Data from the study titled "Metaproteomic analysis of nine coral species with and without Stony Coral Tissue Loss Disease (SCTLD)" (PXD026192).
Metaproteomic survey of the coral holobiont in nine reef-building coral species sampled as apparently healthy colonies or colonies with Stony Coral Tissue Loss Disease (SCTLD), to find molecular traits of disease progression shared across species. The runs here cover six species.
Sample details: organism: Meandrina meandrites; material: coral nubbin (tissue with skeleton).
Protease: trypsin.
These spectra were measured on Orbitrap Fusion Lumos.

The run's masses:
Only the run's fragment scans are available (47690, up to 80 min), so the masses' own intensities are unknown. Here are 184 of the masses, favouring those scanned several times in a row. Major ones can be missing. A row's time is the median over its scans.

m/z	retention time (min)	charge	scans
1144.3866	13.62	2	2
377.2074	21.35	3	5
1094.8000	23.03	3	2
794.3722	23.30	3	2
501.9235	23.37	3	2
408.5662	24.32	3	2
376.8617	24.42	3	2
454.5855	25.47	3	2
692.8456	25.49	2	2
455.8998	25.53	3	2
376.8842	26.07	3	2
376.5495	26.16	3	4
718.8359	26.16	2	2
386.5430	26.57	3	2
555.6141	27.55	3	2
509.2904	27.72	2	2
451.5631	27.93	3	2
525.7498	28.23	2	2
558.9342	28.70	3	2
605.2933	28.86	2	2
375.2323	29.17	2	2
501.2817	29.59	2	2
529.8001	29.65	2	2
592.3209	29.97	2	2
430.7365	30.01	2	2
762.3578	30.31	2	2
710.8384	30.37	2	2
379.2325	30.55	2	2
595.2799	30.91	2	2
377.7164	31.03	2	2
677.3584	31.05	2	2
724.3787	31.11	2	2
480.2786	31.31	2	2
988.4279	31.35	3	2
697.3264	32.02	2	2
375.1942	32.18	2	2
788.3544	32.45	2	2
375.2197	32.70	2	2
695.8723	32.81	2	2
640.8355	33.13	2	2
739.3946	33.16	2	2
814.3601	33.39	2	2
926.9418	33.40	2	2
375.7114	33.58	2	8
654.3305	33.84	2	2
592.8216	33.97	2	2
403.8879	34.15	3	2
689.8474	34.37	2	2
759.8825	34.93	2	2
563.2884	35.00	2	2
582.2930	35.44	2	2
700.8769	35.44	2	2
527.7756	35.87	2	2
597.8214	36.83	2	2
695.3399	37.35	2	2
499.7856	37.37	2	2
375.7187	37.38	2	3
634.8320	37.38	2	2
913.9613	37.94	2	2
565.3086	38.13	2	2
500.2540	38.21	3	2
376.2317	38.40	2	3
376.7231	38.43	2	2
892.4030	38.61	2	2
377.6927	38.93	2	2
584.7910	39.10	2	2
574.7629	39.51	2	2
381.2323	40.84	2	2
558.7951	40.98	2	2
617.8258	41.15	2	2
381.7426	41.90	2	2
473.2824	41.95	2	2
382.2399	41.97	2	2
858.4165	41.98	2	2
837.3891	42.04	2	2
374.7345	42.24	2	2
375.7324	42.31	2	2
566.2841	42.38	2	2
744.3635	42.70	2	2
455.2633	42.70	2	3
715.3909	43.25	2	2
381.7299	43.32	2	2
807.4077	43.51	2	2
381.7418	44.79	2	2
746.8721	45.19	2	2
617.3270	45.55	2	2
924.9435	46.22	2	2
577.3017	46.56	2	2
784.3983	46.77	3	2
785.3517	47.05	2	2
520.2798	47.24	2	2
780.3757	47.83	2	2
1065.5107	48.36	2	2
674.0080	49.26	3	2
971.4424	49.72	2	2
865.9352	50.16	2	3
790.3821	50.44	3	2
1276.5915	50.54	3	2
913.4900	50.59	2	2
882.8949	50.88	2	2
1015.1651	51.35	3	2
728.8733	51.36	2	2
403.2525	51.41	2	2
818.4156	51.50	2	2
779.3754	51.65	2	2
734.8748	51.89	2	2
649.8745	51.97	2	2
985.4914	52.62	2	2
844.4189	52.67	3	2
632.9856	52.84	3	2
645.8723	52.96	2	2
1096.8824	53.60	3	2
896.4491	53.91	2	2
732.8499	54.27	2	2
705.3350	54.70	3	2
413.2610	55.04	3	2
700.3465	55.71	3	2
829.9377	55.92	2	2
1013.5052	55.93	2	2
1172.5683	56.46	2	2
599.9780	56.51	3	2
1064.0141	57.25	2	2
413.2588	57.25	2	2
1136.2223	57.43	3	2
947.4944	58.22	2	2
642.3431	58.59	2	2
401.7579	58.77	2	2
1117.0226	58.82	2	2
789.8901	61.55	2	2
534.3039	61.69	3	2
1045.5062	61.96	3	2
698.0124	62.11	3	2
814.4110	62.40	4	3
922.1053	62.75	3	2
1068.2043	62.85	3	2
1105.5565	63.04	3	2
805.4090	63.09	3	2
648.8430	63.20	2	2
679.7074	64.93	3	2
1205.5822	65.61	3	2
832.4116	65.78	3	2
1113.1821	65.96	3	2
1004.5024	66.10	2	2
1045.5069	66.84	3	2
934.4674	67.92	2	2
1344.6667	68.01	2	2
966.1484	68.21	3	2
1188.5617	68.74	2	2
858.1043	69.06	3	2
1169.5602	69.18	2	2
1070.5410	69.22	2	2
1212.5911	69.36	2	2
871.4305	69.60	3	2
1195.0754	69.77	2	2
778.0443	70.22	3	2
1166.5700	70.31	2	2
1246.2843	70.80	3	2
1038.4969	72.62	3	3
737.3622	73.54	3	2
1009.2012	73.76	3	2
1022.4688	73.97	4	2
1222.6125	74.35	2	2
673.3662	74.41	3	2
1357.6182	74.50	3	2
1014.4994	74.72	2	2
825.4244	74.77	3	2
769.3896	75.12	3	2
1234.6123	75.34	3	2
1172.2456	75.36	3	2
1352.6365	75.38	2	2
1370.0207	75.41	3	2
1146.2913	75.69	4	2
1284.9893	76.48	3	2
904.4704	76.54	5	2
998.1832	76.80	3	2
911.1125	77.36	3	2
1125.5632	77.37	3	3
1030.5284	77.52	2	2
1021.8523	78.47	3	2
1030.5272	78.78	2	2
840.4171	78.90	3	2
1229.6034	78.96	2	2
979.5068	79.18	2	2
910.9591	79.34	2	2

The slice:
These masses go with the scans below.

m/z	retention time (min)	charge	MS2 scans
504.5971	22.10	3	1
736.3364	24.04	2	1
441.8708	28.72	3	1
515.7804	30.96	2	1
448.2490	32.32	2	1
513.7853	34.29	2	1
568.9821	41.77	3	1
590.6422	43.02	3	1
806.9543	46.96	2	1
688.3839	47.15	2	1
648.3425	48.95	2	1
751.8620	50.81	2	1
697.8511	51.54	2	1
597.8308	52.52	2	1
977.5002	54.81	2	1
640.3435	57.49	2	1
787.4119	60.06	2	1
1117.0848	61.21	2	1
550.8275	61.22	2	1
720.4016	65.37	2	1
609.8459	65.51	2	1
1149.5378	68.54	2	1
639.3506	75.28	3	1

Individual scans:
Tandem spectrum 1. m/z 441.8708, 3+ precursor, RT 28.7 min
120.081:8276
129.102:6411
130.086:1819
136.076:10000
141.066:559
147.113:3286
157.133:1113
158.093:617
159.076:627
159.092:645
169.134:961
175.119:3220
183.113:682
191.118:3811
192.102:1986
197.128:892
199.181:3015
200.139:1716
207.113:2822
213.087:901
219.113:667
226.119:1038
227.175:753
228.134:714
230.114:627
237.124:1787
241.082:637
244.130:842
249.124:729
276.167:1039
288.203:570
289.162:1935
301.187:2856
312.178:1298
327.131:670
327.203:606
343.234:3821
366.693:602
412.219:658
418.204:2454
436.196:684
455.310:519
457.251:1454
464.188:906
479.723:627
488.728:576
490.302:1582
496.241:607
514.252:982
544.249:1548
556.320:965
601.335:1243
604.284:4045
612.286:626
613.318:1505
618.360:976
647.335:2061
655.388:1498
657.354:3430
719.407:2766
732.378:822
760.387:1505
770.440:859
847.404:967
Top candidate: AFEEDKWEGGR
Confidence in the match: 0.99
Interpreted peaks: 120.081 is imm. F, 158.093 is y1-NH3, 159.092 is imm. W, 175.119 is y1, 191.118 is a2, 219.113 is b2, 289.162 is y3, 366.693 is y6 2+, 418.204 is y4, 436.196 is parent-NH3 3+, 479.723 is y8-H2O 2+, 488.728 is y8 2+, 544.249 is y9-H2O 2+, 604.284 is y5, 732.378 is y6, 847.404 is y7

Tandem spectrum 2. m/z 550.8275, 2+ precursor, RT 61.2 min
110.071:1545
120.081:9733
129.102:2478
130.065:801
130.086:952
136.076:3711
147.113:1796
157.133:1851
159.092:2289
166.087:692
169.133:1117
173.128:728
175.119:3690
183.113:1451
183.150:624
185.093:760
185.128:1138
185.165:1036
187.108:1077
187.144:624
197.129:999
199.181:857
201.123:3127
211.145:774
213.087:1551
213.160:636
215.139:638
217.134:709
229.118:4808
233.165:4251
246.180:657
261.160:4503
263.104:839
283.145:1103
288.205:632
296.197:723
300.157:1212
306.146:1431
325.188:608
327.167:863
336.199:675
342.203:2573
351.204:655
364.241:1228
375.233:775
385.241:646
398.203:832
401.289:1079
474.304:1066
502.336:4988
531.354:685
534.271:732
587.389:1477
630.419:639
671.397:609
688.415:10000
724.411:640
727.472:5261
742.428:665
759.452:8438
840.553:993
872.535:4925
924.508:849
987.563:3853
Top candidate: LDLAWTLLR
Confidence in the match: 0.99
Interpreted peaks: 157.133 is int. LA-CO, 159.092 is imm. W, 175.119 is y1, 185.128 is int. LA, 187.144 is int. TL-CO, 197.129 is int. TL-H2O, 201.123 is a2, 215.139 is int. TL, 229.118 is b2, 288.205 is y2, 300.157 is int. DLA, 336.199 is y5-NH3 2+, 342.203 is b3, 401.289 is y3, 502.336 is y4, 688.415 is y5, 742.428 is y6-NH3, 759.452 is y6, 872.535 is y7, 987.563 is y8

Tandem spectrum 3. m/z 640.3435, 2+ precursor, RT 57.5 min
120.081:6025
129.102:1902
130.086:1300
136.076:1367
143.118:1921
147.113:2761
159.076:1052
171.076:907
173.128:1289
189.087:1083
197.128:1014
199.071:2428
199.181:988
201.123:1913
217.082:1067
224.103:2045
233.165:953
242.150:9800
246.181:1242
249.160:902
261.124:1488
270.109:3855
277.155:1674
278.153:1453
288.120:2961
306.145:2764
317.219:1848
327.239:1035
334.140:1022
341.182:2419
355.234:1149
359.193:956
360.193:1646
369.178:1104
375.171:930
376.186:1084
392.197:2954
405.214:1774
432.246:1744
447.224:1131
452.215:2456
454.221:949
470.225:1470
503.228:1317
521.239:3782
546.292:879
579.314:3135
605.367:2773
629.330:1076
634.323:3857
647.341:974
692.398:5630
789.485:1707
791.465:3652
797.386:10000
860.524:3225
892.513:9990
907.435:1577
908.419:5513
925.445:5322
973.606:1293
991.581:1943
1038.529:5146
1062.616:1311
Top candidate: AGILQYIENMK
Confidence in the match: 0.99
Interpreted peaks: 129.102 is y1-H2O, 130.086 is y1-NH3, 136.076 is imm. Y, 147.113 is y1, 242.150 is b3, 261.124 is y2-NH3, 278.153 is y2, 327.239 is a4, 355.234 is b4, 375.171 is y3-NH3, 392.197 is y3, 405.214 is int. LQY, 454.221 is y7-H2O 2+, 503.228 is y4-H2O, 521.239 is y4, 629.330 is b6-NH3, 634.323 is y5, 797.386 is y6, 907.435 is y7-H2O, 908.419 is y7-NH3, 925.445 is y7, 1038.529 is y8
Probable co-eluting peptide: ESAVTVLFDAVK, 2+, precursor 639.85. Ions: 217.082 is b2, 246.181 is y2, 288.120 is b3, 317.219 is y3, 432.246 is y4, 579.314 is y5, 692.398 is y6, 791.465 is y7, 892.513 is y8, 991.581 is y9, 1062.616 is y10

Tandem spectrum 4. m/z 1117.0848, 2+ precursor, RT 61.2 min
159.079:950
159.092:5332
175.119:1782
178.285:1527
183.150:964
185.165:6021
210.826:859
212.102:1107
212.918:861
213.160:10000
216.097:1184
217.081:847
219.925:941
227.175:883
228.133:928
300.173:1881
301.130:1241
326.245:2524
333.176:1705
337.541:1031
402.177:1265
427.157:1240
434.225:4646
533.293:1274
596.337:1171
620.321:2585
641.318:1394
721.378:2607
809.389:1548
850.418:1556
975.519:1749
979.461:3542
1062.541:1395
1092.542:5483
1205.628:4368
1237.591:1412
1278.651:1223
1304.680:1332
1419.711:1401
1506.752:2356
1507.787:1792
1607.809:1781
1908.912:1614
Top candidate: VIIWNTSDVILDETSITGEK
Confidence in the match: 0.98
Interpreted peaks: 159.092 is imm. W, 185.165 is a2, 213.160 is b2, 216.097 is int. NT, 227.175 is int. II, 300.173 is int. IW, 301.130 is int. WN, 326.245 is b3, 333.176 is y3, 402.177 is int. WNT, 434.225 is y4, 979.461 is y9, 1092.542 is y10, 1205.628 is y11, 1419.711 is y13, 1506.752 is y14, 1607.809 is y15

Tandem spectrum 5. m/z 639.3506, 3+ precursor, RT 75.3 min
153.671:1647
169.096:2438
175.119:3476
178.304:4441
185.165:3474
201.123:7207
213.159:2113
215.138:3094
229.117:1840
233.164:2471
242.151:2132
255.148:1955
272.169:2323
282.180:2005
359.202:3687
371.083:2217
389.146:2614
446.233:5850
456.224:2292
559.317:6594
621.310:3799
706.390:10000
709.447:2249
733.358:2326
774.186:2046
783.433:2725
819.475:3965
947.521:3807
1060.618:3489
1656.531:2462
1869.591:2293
Top candidate: DLC(+57.02)PAISVLQLFLSSPR
Confidence in the match: 0.99
Interpreted peaks: 169.096 is int. PA, 175.119 is y1, 185.165 is int. VL-CO, 201.123 is a2, 213.159 is int. VL, 229.117 is b2, 242.151 is int. LQ, 255.148 is y2-NH3, 272.169 is y2, 282.180 is int. PAI, 359.202 is y3, 389.146 is b3, 446.233 is y4, 559.317 is y5, 706.390 is y6, 819.475 is y7, 947.521 is y8, 1060.618 is y9

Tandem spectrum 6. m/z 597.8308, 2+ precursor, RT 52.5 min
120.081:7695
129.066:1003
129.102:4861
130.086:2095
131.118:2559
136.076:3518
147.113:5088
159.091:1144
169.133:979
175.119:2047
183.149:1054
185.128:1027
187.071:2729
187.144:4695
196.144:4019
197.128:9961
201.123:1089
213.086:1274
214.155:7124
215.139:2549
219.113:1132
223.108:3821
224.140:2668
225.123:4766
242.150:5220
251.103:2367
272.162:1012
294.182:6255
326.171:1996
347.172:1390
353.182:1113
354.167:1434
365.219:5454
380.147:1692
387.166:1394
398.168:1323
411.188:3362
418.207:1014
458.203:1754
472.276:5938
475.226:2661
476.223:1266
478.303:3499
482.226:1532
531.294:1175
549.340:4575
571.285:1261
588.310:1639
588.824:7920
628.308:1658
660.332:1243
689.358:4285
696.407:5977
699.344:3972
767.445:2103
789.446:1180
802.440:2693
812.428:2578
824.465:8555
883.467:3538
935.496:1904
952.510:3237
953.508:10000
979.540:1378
Top candidate: QLEGAFALAFK
Confidence in the match: 0.99
Interpreted peaks: 120.081 is imm. F, 129.066 is int. GA, 129.102 is y1-H2O, 130.086 is y1-NH3, 147.113 is y1, 185.128 is int. AL, 187.071 is int. EG, 214.155 is a2, 219.113 is int. AF, 224.140 is b2-H2O, 225.123 is b2-NH3, 242.150 is b2, 294.182 is y2, 347.172 is int. GAFA, 353.182 is b3-H2O, 354.167 is b3-NH3, 365.219 is y3, 411.188 is b4-NH3, 478.303 is y4, 482.226 is b5-NH3, 549.340 is y5, 588.824 is parent-H2O 2+, 628.308 is b6-H2O, 696.407 is y6, 699.344 is b7-H2O, 767.445 is y7, 812.428 is b8-H2O, 824.465 is y8, 883.467 is b9-H2O, 935.496 is y9-H2O, 953.508 is y9

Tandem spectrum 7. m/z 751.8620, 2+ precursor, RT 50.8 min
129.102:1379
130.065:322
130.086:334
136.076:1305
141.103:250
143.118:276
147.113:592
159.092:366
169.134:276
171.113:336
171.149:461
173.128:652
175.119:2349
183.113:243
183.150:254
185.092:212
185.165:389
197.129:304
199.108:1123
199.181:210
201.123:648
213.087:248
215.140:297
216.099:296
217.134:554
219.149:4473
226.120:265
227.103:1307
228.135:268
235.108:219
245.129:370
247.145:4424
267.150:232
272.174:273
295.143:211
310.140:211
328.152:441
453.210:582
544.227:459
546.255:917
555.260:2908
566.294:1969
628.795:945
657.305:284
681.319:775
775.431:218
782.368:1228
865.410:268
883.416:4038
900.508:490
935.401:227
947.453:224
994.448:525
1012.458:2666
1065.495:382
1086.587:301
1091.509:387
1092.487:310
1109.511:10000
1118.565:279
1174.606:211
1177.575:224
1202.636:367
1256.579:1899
Top candidate: VFFPETTDIYDR
Confidence in the match: 0.99
Interpreted peaks: 136.076 is imm. Y, 175.119 is y1, 199.108 is int. PE-CO, 217.134 is int. FP-CO, 219.149 is a2, 227.103 is int. PE, 245.129 is int. FP, 247.145 is b2, 267.150 is int. FF-CO, 295.143 is int. FF, 310.140 is int. PET-H2O, 328.152 is int. PET, 453.210 is y3, 544.227 is int. PETTD, 546.255 is y9-H2O 2+, 555.260 is y9 2+, 566.294 is y4, 628.795 is y10 2+, 657.305 is int. PETTDI, 681.319 is y5, 782.368 is y6, 865.410 is y7-H2O, 883.416 is y7, 994.448 is y8-H2O, 1012.458 is y8, 1091.509 is y9-H2O, 1092.487 is y9-NH3, 1109.511 is y9, 1256.579 is y10

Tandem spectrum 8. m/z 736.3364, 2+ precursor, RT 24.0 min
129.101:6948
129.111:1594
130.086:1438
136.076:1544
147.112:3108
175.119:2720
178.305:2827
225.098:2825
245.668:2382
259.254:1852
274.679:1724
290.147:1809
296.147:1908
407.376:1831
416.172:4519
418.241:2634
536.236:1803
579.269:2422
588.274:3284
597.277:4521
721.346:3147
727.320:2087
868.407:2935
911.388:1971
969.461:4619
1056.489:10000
Top candidate: MFHSTFSTDDRK
Confidence in the match: 0.99
Interpreted peaks: 129.101 is y1-H2O, 129.111 is imm. R, 130.086 is y1-NH3, 147.112 is y1, 225.098 is int. HS, 416.172 is b3, 418.241 is y3, 588.274 is y10-H2O 2+, 597.277 is y10 2+, 721.346 is y6, 727.320 is parent-H2O 2+, 868.407 is y7, 969.461 is y8, 1056.489 is y9

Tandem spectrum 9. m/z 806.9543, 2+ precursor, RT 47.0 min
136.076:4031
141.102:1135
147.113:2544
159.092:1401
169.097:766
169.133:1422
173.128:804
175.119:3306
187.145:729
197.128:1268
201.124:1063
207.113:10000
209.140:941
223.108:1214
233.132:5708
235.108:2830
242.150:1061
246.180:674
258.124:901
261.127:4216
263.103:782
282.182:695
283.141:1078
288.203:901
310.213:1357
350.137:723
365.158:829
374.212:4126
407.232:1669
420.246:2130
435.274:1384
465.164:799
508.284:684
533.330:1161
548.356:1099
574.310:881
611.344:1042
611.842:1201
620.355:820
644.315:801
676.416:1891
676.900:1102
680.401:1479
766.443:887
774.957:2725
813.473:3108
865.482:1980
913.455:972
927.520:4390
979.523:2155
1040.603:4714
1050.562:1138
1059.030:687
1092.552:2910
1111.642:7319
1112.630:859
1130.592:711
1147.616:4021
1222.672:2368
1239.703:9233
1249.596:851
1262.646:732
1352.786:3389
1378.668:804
Top candidate: M(+15.99)LIQALNHQLFIR
Confidence in the match: 0.99
Interpreted peaks: 175.119 is y1, 197.128 is b2-CH4SO, 233.132 is a2, 242.150 is int. IQ, 261.127 is b2, 288.203 is y2, 310.213 is b3-CH4SO, 374.212 is b3, 435.274 is y3, 548.356 is y4, 611.842 is y10-NH3 2+, 620.355 is y10 2+, 676.416 is y5, 676.900 is y11 2+, 774.957 is parent-CH4SO 2+, 813.473 is y6, 927.520 is y7, 1040.603 is y8, 1111.642 is y9, 1222.672 is y10-NH3, 1239.703 is y10, 1352.786 is y11

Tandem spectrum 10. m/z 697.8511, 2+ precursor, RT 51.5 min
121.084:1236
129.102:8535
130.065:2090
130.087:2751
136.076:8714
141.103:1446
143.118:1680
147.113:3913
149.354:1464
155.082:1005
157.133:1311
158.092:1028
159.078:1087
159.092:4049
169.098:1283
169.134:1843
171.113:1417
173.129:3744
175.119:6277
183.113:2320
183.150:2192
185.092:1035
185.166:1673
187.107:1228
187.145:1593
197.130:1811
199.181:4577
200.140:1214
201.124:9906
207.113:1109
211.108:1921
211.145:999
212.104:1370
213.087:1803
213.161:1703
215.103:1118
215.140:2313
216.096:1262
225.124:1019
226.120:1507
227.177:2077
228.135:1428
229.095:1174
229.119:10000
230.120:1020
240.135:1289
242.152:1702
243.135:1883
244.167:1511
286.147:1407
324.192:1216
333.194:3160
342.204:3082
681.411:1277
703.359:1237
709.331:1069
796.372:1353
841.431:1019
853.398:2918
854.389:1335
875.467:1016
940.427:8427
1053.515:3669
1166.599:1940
Top candidate: EVLLSGSFNDWK
Confidence in the match: 0.99
Interpreted peaks: 129.102 is y1-H2O, 130.087 is y1-NH3, 147.113 is y1, 159.092 is imm. W, 201.124 is a2, 211.108 is b2-H2O, 229.119 is b2, 324.192 is b3-H2O, 333.194 is y2, 342.204 is b3, 709.331 is y5, 796.372 is y6, 853.398 is y7, 940.427 is y8, 1053.515 is y9, 1166.599 is y10

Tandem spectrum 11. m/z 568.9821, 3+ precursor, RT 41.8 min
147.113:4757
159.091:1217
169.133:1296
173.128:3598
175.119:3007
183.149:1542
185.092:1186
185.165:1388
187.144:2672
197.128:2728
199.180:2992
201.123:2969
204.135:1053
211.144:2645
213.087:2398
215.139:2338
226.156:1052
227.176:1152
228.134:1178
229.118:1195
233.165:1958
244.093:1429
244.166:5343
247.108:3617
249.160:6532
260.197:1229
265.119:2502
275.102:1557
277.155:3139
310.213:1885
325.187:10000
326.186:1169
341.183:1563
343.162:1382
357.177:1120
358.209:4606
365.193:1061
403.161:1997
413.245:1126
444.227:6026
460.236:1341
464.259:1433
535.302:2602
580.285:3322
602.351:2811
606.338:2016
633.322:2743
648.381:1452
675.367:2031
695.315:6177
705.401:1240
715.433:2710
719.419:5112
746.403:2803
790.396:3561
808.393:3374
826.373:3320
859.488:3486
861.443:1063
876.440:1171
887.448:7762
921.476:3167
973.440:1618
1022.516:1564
Top candidate: LNHVAIAVPDLEQASK
Confidence in the match: 0.99
Interpreted peaks: 147.113 is y1, 228.134 is b2, 365.193 is b3, 444.227 is y8 2+, 464.259 is b4, 535.302 is b5, 648.381 is b6, 675.367 is y6, 719.419 is b7, 790.396 is y7, 887.448 is y8

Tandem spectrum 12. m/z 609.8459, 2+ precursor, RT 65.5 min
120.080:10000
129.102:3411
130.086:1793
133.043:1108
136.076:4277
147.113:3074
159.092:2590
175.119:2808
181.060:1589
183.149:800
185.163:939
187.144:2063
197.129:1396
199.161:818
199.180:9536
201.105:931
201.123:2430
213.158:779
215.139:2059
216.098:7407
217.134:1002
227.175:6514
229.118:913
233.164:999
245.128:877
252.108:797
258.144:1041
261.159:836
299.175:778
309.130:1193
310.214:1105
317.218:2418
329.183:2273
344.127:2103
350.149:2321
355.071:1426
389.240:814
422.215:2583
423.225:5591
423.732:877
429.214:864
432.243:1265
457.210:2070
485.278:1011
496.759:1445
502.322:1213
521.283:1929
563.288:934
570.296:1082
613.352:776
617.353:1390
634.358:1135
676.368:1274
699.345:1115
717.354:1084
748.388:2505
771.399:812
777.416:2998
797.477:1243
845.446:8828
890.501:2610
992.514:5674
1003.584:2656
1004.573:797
Top candidate: LIFPMDLLEK
Confidence in the match: 0.99
Interpreted peaks: 120.080 is imm. F, 129.102 is y1-H2O, 130.086 is y1-NH3, 147.113 is y1, 199.180 is a2, 201.123 is int. DL-CO, 217.134 is int. FP-CO, 227.175 is b2, 229.118 is int. DL, 233.164 is int. IF-CO, 245.128 is int. FP, 258.144 is y2-H2O, 261.159 is int. IF, 344.127 is int. PMD, 389.240 is y3, 423.225 is y7 2+, 457.210 is int. PMDL, 496.759 is y8 2+, 502.322 is y4, 570.296 is int. PMDLL, 617.353 is y5, 699.345 is b6-H2O, 717.354 is b6, 748.388 is y6, 845.446 is y7, 992.514 is y8

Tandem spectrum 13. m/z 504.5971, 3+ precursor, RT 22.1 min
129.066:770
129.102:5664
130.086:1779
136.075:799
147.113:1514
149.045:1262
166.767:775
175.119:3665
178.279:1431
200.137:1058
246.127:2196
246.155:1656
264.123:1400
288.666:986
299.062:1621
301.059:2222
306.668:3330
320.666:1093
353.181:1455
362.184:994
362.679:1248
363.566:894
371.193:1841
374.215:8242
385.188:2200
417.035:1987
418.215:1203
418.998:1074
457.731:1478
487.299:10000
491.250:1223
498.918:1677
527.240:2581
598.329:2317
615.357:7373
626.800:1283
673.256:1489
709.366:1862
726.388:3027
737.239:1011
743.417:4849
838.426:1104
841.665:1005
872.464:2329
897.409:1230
Top candidate: M(+15.99)KHNLEQQIQAR
Confidence in the match: 0.99
Interpreted peaks: 175.119 is y1, 246.155 is y2, 264.123 is b4 2+, 320.666 is b5 2+, 353.181 is int. LEQ-H2O, 371.193 is int. LEQ, 374.215 is y3, 385.188 is b6 2+, 487.299 is y4, 498.918 is parent-NH3 3+, 527.240 is b4, 598.329 is y5-NH3, 615.357 is y5, 726.388 is y6-NH3, 743.417 is y6, 872.464 is y7

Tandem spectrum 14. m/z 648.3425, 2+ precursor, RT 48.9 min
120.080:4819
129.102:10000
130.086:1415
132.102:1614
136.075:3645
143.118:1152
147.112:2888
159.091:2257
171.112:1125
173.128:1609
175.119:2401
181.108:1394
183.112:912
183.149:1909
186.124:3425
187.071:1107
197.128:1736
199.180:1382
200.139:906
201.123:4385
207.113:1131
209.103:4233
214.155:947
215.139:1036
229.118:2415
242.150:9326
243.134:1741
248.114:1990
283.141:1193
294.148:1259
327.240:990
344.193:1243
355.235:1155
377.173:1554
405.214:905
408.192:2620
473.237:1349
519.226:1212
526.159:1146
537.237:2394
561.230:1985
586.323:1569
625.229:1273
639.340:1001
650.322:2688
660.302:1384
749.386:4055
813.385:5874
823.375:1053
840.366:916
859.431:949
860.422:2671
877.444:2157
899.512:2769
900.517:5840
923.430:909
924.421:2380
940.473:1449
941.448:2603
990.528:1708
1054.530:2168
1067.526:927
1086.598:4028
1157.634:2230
Against scan 3, this peptide measures about 16.00 Da heavier. The peaks in common include that scan's b3, b4 and y1. Shifted by that mass: that scan's y2 to 294.148, y3 to 408.192, y4 to 537.237, y5 to 650.322, y6 to 813.385.
Top candidate: AGILQYIENM(+15.99)K
Confidence in the match: 0.90
Interpreted peaks: 129.102 is y1-H2O, 130.086 is y1-NH3, 136.075 is imm. Y, 147.112 is y1, 214.155 is a3, 242.150 is b3, 294.148 is y2, 327.240 is a4, 344.193 is y3-CH4SO, 355.235 is b4, 405.214 is int. LQY, 408.192 is y3, 473.237 is y4-CH4SO, 519.226 is y4-H2O, 537.237 is y4, 586.323 is y5-CH4SO, 639.340 is parent-H2O 2+, 650.322 is y5, 749.386 is y6-CH4SO, 813.385 is y6, 877.444 is y7-CH4SO, 923.430 is y7-H2O, 924.421 is y7-NH3, 941.448 is y7, 990.528 is y8-CH4SO, 1054.530 is y8

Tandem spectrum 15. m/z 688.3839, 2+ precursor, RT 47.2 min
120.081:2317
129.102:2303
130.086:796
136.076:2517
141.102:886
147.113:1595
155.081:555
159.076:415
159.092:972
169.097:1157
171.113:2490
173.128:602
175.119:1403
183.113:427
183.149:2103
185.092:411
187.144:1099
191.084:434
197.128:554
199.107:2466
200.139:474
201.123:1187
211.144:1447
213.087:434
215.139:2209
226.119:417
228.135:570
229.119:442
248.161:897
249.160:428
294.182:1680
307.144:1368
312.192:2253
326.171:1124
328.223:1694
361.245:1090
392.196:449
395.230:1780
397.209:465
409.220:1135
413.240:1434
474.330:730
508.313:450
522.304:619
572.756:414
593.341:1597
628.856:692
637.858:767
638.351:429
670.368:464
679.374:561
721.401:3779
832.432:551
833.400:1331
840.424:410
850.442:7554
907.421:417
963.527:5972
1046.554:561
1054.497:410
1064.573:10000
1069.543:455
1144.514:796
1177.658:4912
Top candidate: no reliable match

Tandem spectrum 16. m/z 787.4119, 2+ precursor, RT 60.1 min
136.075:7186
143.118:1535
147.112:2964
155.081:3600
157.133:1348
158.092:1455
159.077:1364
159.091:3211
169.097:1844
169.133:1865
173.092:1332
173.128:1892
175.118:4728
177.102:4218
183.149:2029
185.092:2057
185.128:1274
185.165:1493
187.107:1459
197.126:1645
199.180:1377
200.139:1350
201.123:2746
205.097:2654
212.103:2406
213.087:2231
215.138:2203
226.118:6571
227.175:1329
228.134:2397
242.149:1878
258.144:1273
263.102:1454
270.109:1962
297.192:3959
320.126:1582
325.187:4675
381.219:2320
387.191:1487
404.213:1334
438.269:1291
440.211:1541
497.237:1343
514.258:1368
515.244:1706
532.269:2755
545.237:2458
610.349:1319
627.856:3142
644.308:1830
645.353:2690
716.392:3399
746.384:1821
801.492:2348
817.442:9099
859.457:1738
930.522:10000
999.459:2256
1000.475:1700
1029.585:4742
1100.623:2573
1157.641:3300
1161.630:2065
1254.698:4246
Top candidate: GFDPGAVLTAIQQEK
Confidence in the match: 0.90
Interpreted peaks: 147.112 is y1, 155.081 is int. PG, 157.133 is int. AI-CO, 173.092 is int. TA, 177.102 is a2, 185.092 is int. DP-CO, 185.128 is int. AI, 197.126 is int. LT-H2O, 205.097 is b2, 213.087 is int. DP, 215.138 is int. LT, 226.118 is int. PGA, 228.134 is int. GAV, 242.149 is int. IQ, 258.144 is y2-H2O, 263.102 is int. FD, 270.109 is int. DPG, 320.126 is b3, 325.187 is int. PGAV, 387.191 is y3-NH3, 404.213 is y3, 438.269 is int. PGAVL, 514.258 is y4-H2O, 515.244 is y4-NH3, 532.269 is y4, 545.237 is b6, 627.856 is y12 2+, 644.308 is b7, 645.353 is y5, 716.392 is y6, 817.442 is y7, 930.522 is y8, 1029.585 is y9, 1100.623 is y10, 1157.641 is y11, 1254.698 is y12

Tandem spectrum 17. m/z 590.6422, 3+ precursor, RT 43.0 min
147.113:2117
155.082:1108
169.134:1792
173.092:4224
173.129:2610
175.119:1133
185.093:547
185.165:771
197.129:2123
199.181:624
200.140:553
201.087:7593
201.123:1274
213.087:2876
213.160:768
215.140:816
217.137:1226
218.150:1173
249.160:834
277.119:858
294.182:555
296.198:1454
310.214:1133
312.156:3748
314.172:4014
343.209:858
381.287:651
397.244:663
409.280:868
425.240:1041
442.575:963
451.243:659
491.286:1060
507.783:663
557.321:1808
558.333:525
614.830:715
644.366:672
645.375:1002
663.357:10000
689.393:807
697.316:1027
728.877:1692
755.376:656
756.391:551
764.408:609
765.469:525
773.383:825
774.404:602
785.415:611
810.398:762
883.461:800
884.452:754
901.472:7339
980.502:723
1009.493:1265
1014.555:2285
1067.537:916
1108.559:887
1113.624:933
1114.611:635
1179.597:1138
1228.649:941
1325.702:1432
Top candidate: AELMPDVLPDRSEVAK
Confidence in the match: 0.99
Interpreted peaks: 147.113 is y1, 173.092 is a2, 185.093 is int. PD-CO, 185.165 is int. VL-CO, 200.140 is y2-H2O, 201.087 is b2, 201.123 is y2-NH3, 213.087 is int. PD, 213.160 is int. VL, 218.150 is y2, 310.214 is int. VLP, 312.156 is int. PDV, 314.172 is b3, 425.240 is int. PDVL, 451.243 is y8 2+, 507.783 is y9 2+, 557.321 is y10 2+, 614.830 is y11 2+, 663.357 is y12 2+, 689.393 is y6, 728.877 is y13 2+, 785.415 is y14 2+, 883.461 is y8-H2O, 884.452 is y8-NH3, 901.472 is y8, 1014.555 is y9, 1113.624 is y10, 1228.649 is y11, 1325.702 is y12

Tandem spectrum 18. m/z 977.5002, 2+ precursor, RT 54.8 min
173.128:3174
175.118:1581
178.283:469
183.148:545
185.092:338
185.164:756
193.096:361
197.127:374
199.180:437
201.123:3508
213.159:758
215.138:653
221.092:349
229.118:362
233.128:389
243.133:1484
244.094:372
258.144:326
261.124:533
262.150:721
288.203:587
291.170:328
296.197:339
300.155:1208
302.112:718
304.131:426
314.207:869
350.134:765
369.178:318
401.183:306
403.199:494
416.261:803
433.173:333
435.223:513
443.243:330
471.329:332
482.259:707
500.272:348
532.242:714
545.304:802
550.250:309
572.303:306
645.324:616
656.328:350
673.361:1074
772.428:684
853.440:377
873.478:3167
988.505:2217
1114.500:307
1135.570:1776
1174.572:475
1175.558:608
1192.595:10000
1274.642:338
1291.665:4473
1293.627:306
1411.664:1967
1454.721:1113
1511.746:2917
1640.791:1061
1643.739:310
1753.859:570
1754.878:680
Top candidate: TVLEGYVGFDTVQEQIR
Confidence in the match: 0.99
Interpreted peaks: 173.128 is a2, 175.118 is y1, 185.164 is int. VL-CO, 193.096 is int. GY-CO, 201.123 is b2, 213.159 is int. VL, 215.138 is int. LE-CO, 221.092 is int. GY, 243.133 is int. LE, 288.203 is y2, 296.197 is b3-H2O, 300.155 is int. LEG, 314.207 is b3, 350.134 is int. EGY, 416.261 is y3, 482.259 is b5-H2O, 500.272 is b5, 545.304 is y4, 645.324 is b6-H2O, 656.328 is y5-NH3, 673.361 is y5, 772.428 is y6, 873.478 is y7, 988.505 is y8, 1135.570 is y9, 1174.572 is y10-H2O, 1175.558 is y10-NH3, 1192.595 is y10, 1274.642 is y11-NH3, 1291.665 is y11, 1454.721 is y12, 1511.746 is y13, 1640.791 is y14, 1753.859 is y15

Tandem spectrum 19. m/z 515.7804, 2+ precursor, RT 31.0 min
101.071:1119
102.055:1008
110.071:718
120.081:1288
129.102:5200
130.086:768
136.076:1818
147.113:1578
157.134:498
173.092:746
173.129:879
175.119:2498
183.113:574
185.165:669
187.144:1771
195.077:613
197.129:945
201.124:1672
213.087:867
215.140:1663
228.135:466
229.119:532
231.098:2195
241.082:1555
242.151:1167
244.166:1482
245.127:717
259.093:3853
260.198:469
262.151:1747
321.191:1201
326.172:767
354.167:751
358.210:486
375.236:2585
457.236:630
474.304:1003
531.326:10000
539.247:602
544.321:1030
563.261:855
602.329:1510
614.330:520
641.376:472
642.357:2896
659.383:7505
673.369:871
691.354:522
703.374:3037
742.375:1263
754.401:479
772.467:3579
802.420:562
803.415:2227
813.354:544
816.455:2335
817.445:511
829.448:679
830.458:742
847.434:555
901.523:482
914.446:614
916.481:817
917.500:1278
Top candidate: EEIQGVISR
Confidence in the match: 0.99
Interpreted peaks: 101.071 is imm. Q, 102.055 is a1, 173.129 is int. IS-CO, 175.119 is y1, 183.113 is int. IS-H2O, 201.124 is int. IS, 231.098 is a2, 241.082 is b2-H2O, 242.151 is int. IQ, 245.127 is y2-NH3, 259.093 is b2, 262.151 is y2, 321.191 is y6-H2O 2+, 354.167 is b3-H2O, 358.210 is y3-NH3, 375.236 is y3, 474.304 is y4, 531.326 is y5, 539.247 is b5-H2O, 641.376 is y6-H2O, 642.357 is y6-NH3, 659.383 is y6, 772.467 is y7

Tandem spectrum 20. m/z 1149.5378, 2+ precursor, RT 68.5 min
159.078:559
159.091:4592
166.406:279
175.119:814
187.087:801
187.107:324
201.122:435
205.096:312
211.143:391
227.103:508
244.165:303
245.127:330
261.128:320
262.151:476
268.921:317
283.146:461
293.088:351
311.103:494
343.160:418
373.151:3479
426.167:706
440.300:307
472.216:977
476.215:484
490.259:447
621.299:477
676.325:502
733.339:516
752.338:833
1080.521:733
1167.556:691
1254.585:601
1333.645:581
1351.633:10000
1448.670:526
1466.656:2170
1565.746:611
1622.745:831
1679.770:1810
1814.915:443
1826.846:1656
Top candidate: unassigned

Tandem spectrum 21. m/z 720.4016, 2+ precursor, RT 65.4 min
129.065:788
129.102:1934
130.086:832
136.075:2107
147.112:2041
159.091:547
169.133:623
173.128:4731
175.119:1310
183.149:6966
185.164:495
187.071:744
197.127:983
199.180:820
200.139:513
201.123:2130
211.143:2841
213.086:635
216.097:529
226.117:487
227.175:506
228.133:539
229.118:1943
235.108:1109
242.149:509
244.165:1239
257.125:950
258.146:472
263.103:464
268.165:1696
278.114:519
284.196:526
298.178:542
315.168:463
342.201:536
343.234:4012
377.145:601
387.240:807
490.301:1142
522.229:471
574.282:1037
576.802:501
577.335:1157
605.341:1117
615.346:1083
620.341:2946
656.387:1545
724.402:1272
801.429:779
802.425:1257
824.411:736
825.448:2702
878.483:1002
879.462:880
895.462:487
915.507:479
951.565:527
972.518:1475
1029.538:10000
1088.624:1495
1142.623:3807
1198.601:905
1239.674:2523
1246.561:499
Top candidate: SLPLGFTFSFPVK
Confidence in the match: 0.99
Interpreted peaks: 129.102 is y1-H2O, 130.086 is y1-NH3, 147.112 is y1, 169.133 is int. PV-CO, 173.128 is a2, 183.149 is int. LP-CO, 197.127 is int. PV, 201.123 is b2, 211.143 is int. LP, 235.108 is int. FS, 268.165 is int. PLG, 298.178 is b3, 343.234 is y3, 490.301 is y4, 577.335 is y5, 615.346 is b6, 620.341 is y11 2+, 724.402 is y6, 825.448 is y7, 972.518 is y8, 1029.538 is y9, 1142.623 is y10, 1239.674 is y11

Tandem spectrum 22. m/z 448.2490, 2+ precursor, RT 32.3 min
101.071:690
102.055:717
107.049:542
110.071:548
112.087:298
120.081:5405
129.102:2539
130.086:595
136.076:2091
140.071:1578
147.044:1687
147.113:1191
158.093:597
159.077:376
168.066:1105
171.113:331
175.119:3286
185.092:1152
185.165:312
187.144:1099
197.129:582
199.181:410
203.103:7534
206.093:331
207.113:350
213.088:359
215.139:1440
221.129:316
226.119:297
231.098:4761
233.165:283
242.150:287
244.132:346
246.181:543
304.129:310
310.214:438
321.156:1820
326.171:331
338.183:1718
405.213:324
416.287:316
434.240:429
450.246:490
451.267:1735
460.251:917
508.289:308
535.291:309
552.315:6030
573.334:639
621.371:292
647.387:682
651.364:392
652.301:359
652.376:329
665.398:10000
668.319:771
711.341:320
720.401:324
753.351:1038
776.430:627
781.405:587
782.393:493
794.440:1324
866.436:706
Top candidate: TEITYLR
Confidence in the match: 0.85
Competing matches: TEITLYR (confidence 0.05)
Two adjacent residues could be the other way round.
Interpreted peaks for the first candidate: 102.055 is imm. E, 112.087 is imm. R-NH3, 136.076 is imm. Y, 158.093 is y1-NH3, 175.119 is y1, 187.144 is int. IT-CO, 197.129 is int. IT-H2O, 203.103 is a2, 213.088 is b2-H2O, 215.139 is int. IT, 231.098 is b2, 326.171 is b3-H2O, 434.240 is y3-NH3, 451.267 is y3, 535.291 is y4-NH3, 552.315 is y4, 647.387 is y5-H2O, 665.398 is y5, 776.430 is y6-H2O, 794.440 is y6

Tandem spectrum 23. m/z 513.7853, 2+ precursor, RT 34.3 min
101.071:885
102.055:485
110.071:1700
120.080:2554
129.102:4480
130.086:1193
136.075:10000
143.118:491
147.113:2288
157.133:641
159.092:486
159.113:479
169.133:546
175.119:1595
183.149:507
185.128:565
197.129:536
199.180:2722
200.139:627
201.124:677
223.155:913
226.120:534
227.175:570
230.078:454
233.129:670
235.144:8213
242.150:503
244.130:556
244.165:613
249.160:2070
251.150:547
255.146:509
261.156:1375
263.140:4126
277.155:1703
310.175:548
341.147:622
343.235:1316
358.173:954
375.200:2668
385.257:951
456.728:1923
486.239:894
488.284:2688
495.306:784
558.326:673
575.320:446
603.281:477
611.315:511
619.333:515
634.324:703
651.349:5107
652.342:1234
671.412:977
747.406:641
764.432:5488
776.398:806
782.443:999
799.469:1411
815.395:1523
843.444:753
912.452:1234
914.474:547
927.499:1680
Top candidate: VYIYLNNK
Confidence in the match: 0.99
Interpreted peaks: 129.102 is y1-H2O, 130.086 is y1-NH3, 136.075 is imm. Y, 147.113 is y1, 235.144 is a2, 244.130 is y2-NH3, 249.160 is int. YI-CO, 261.156 is y2, 263.140 is b2, 277.155 is int. YI, 358.173 is y3-NH3, 375.200 is y3, 488.284 is y4, 634.324 is y5-NH3, 651.349 is y5, 747.406 is y6-NH3, 764.432 is y6, 927.499 is y7

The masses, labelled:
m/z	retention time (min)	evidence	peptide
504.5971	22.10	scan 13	M(+15.99)KHNLEQQIQAR
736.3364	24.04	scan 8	MFHSTFSTDDRK
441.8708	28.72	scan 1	AFEEDKWEGGR
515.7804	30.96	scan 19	EEIQGVISR
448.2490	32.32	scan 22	TEITYLR
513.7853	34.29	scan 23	VYIYLNNK
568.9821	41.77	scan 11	LNHVAIAVPDLEQASK
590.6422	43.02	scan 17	AELMPDVLPDRSEVAK
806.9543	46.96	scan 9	M(+15.99)LIQALNHQLFIR
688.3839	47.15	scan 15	unlabelled
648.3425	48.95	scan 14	AGILQYIENM(+15.99)K
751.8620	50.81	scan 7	VFFPETTDIYDR
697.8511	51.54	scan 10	EVLLSGSFNDWK
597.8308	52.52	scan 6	QLEGAFALAFK
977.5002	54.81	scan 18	TVLEGYVGFDTVQEQIR
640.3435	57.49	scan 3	AGILQYIENMK
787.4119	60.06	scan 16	GFDPGAVLTAIQQEK
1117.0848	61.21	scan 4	VIIWNTSDVILDETSITGEK
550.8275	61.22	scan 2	LDLAWTLLR
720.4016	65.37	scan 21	SLPLGFTFSFPVK
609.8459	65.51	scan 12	LIFPMDLLEK
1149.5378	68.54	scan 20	unlabelled
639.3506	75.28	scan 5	DLC(+57.02)PAISVLQLFLSSPR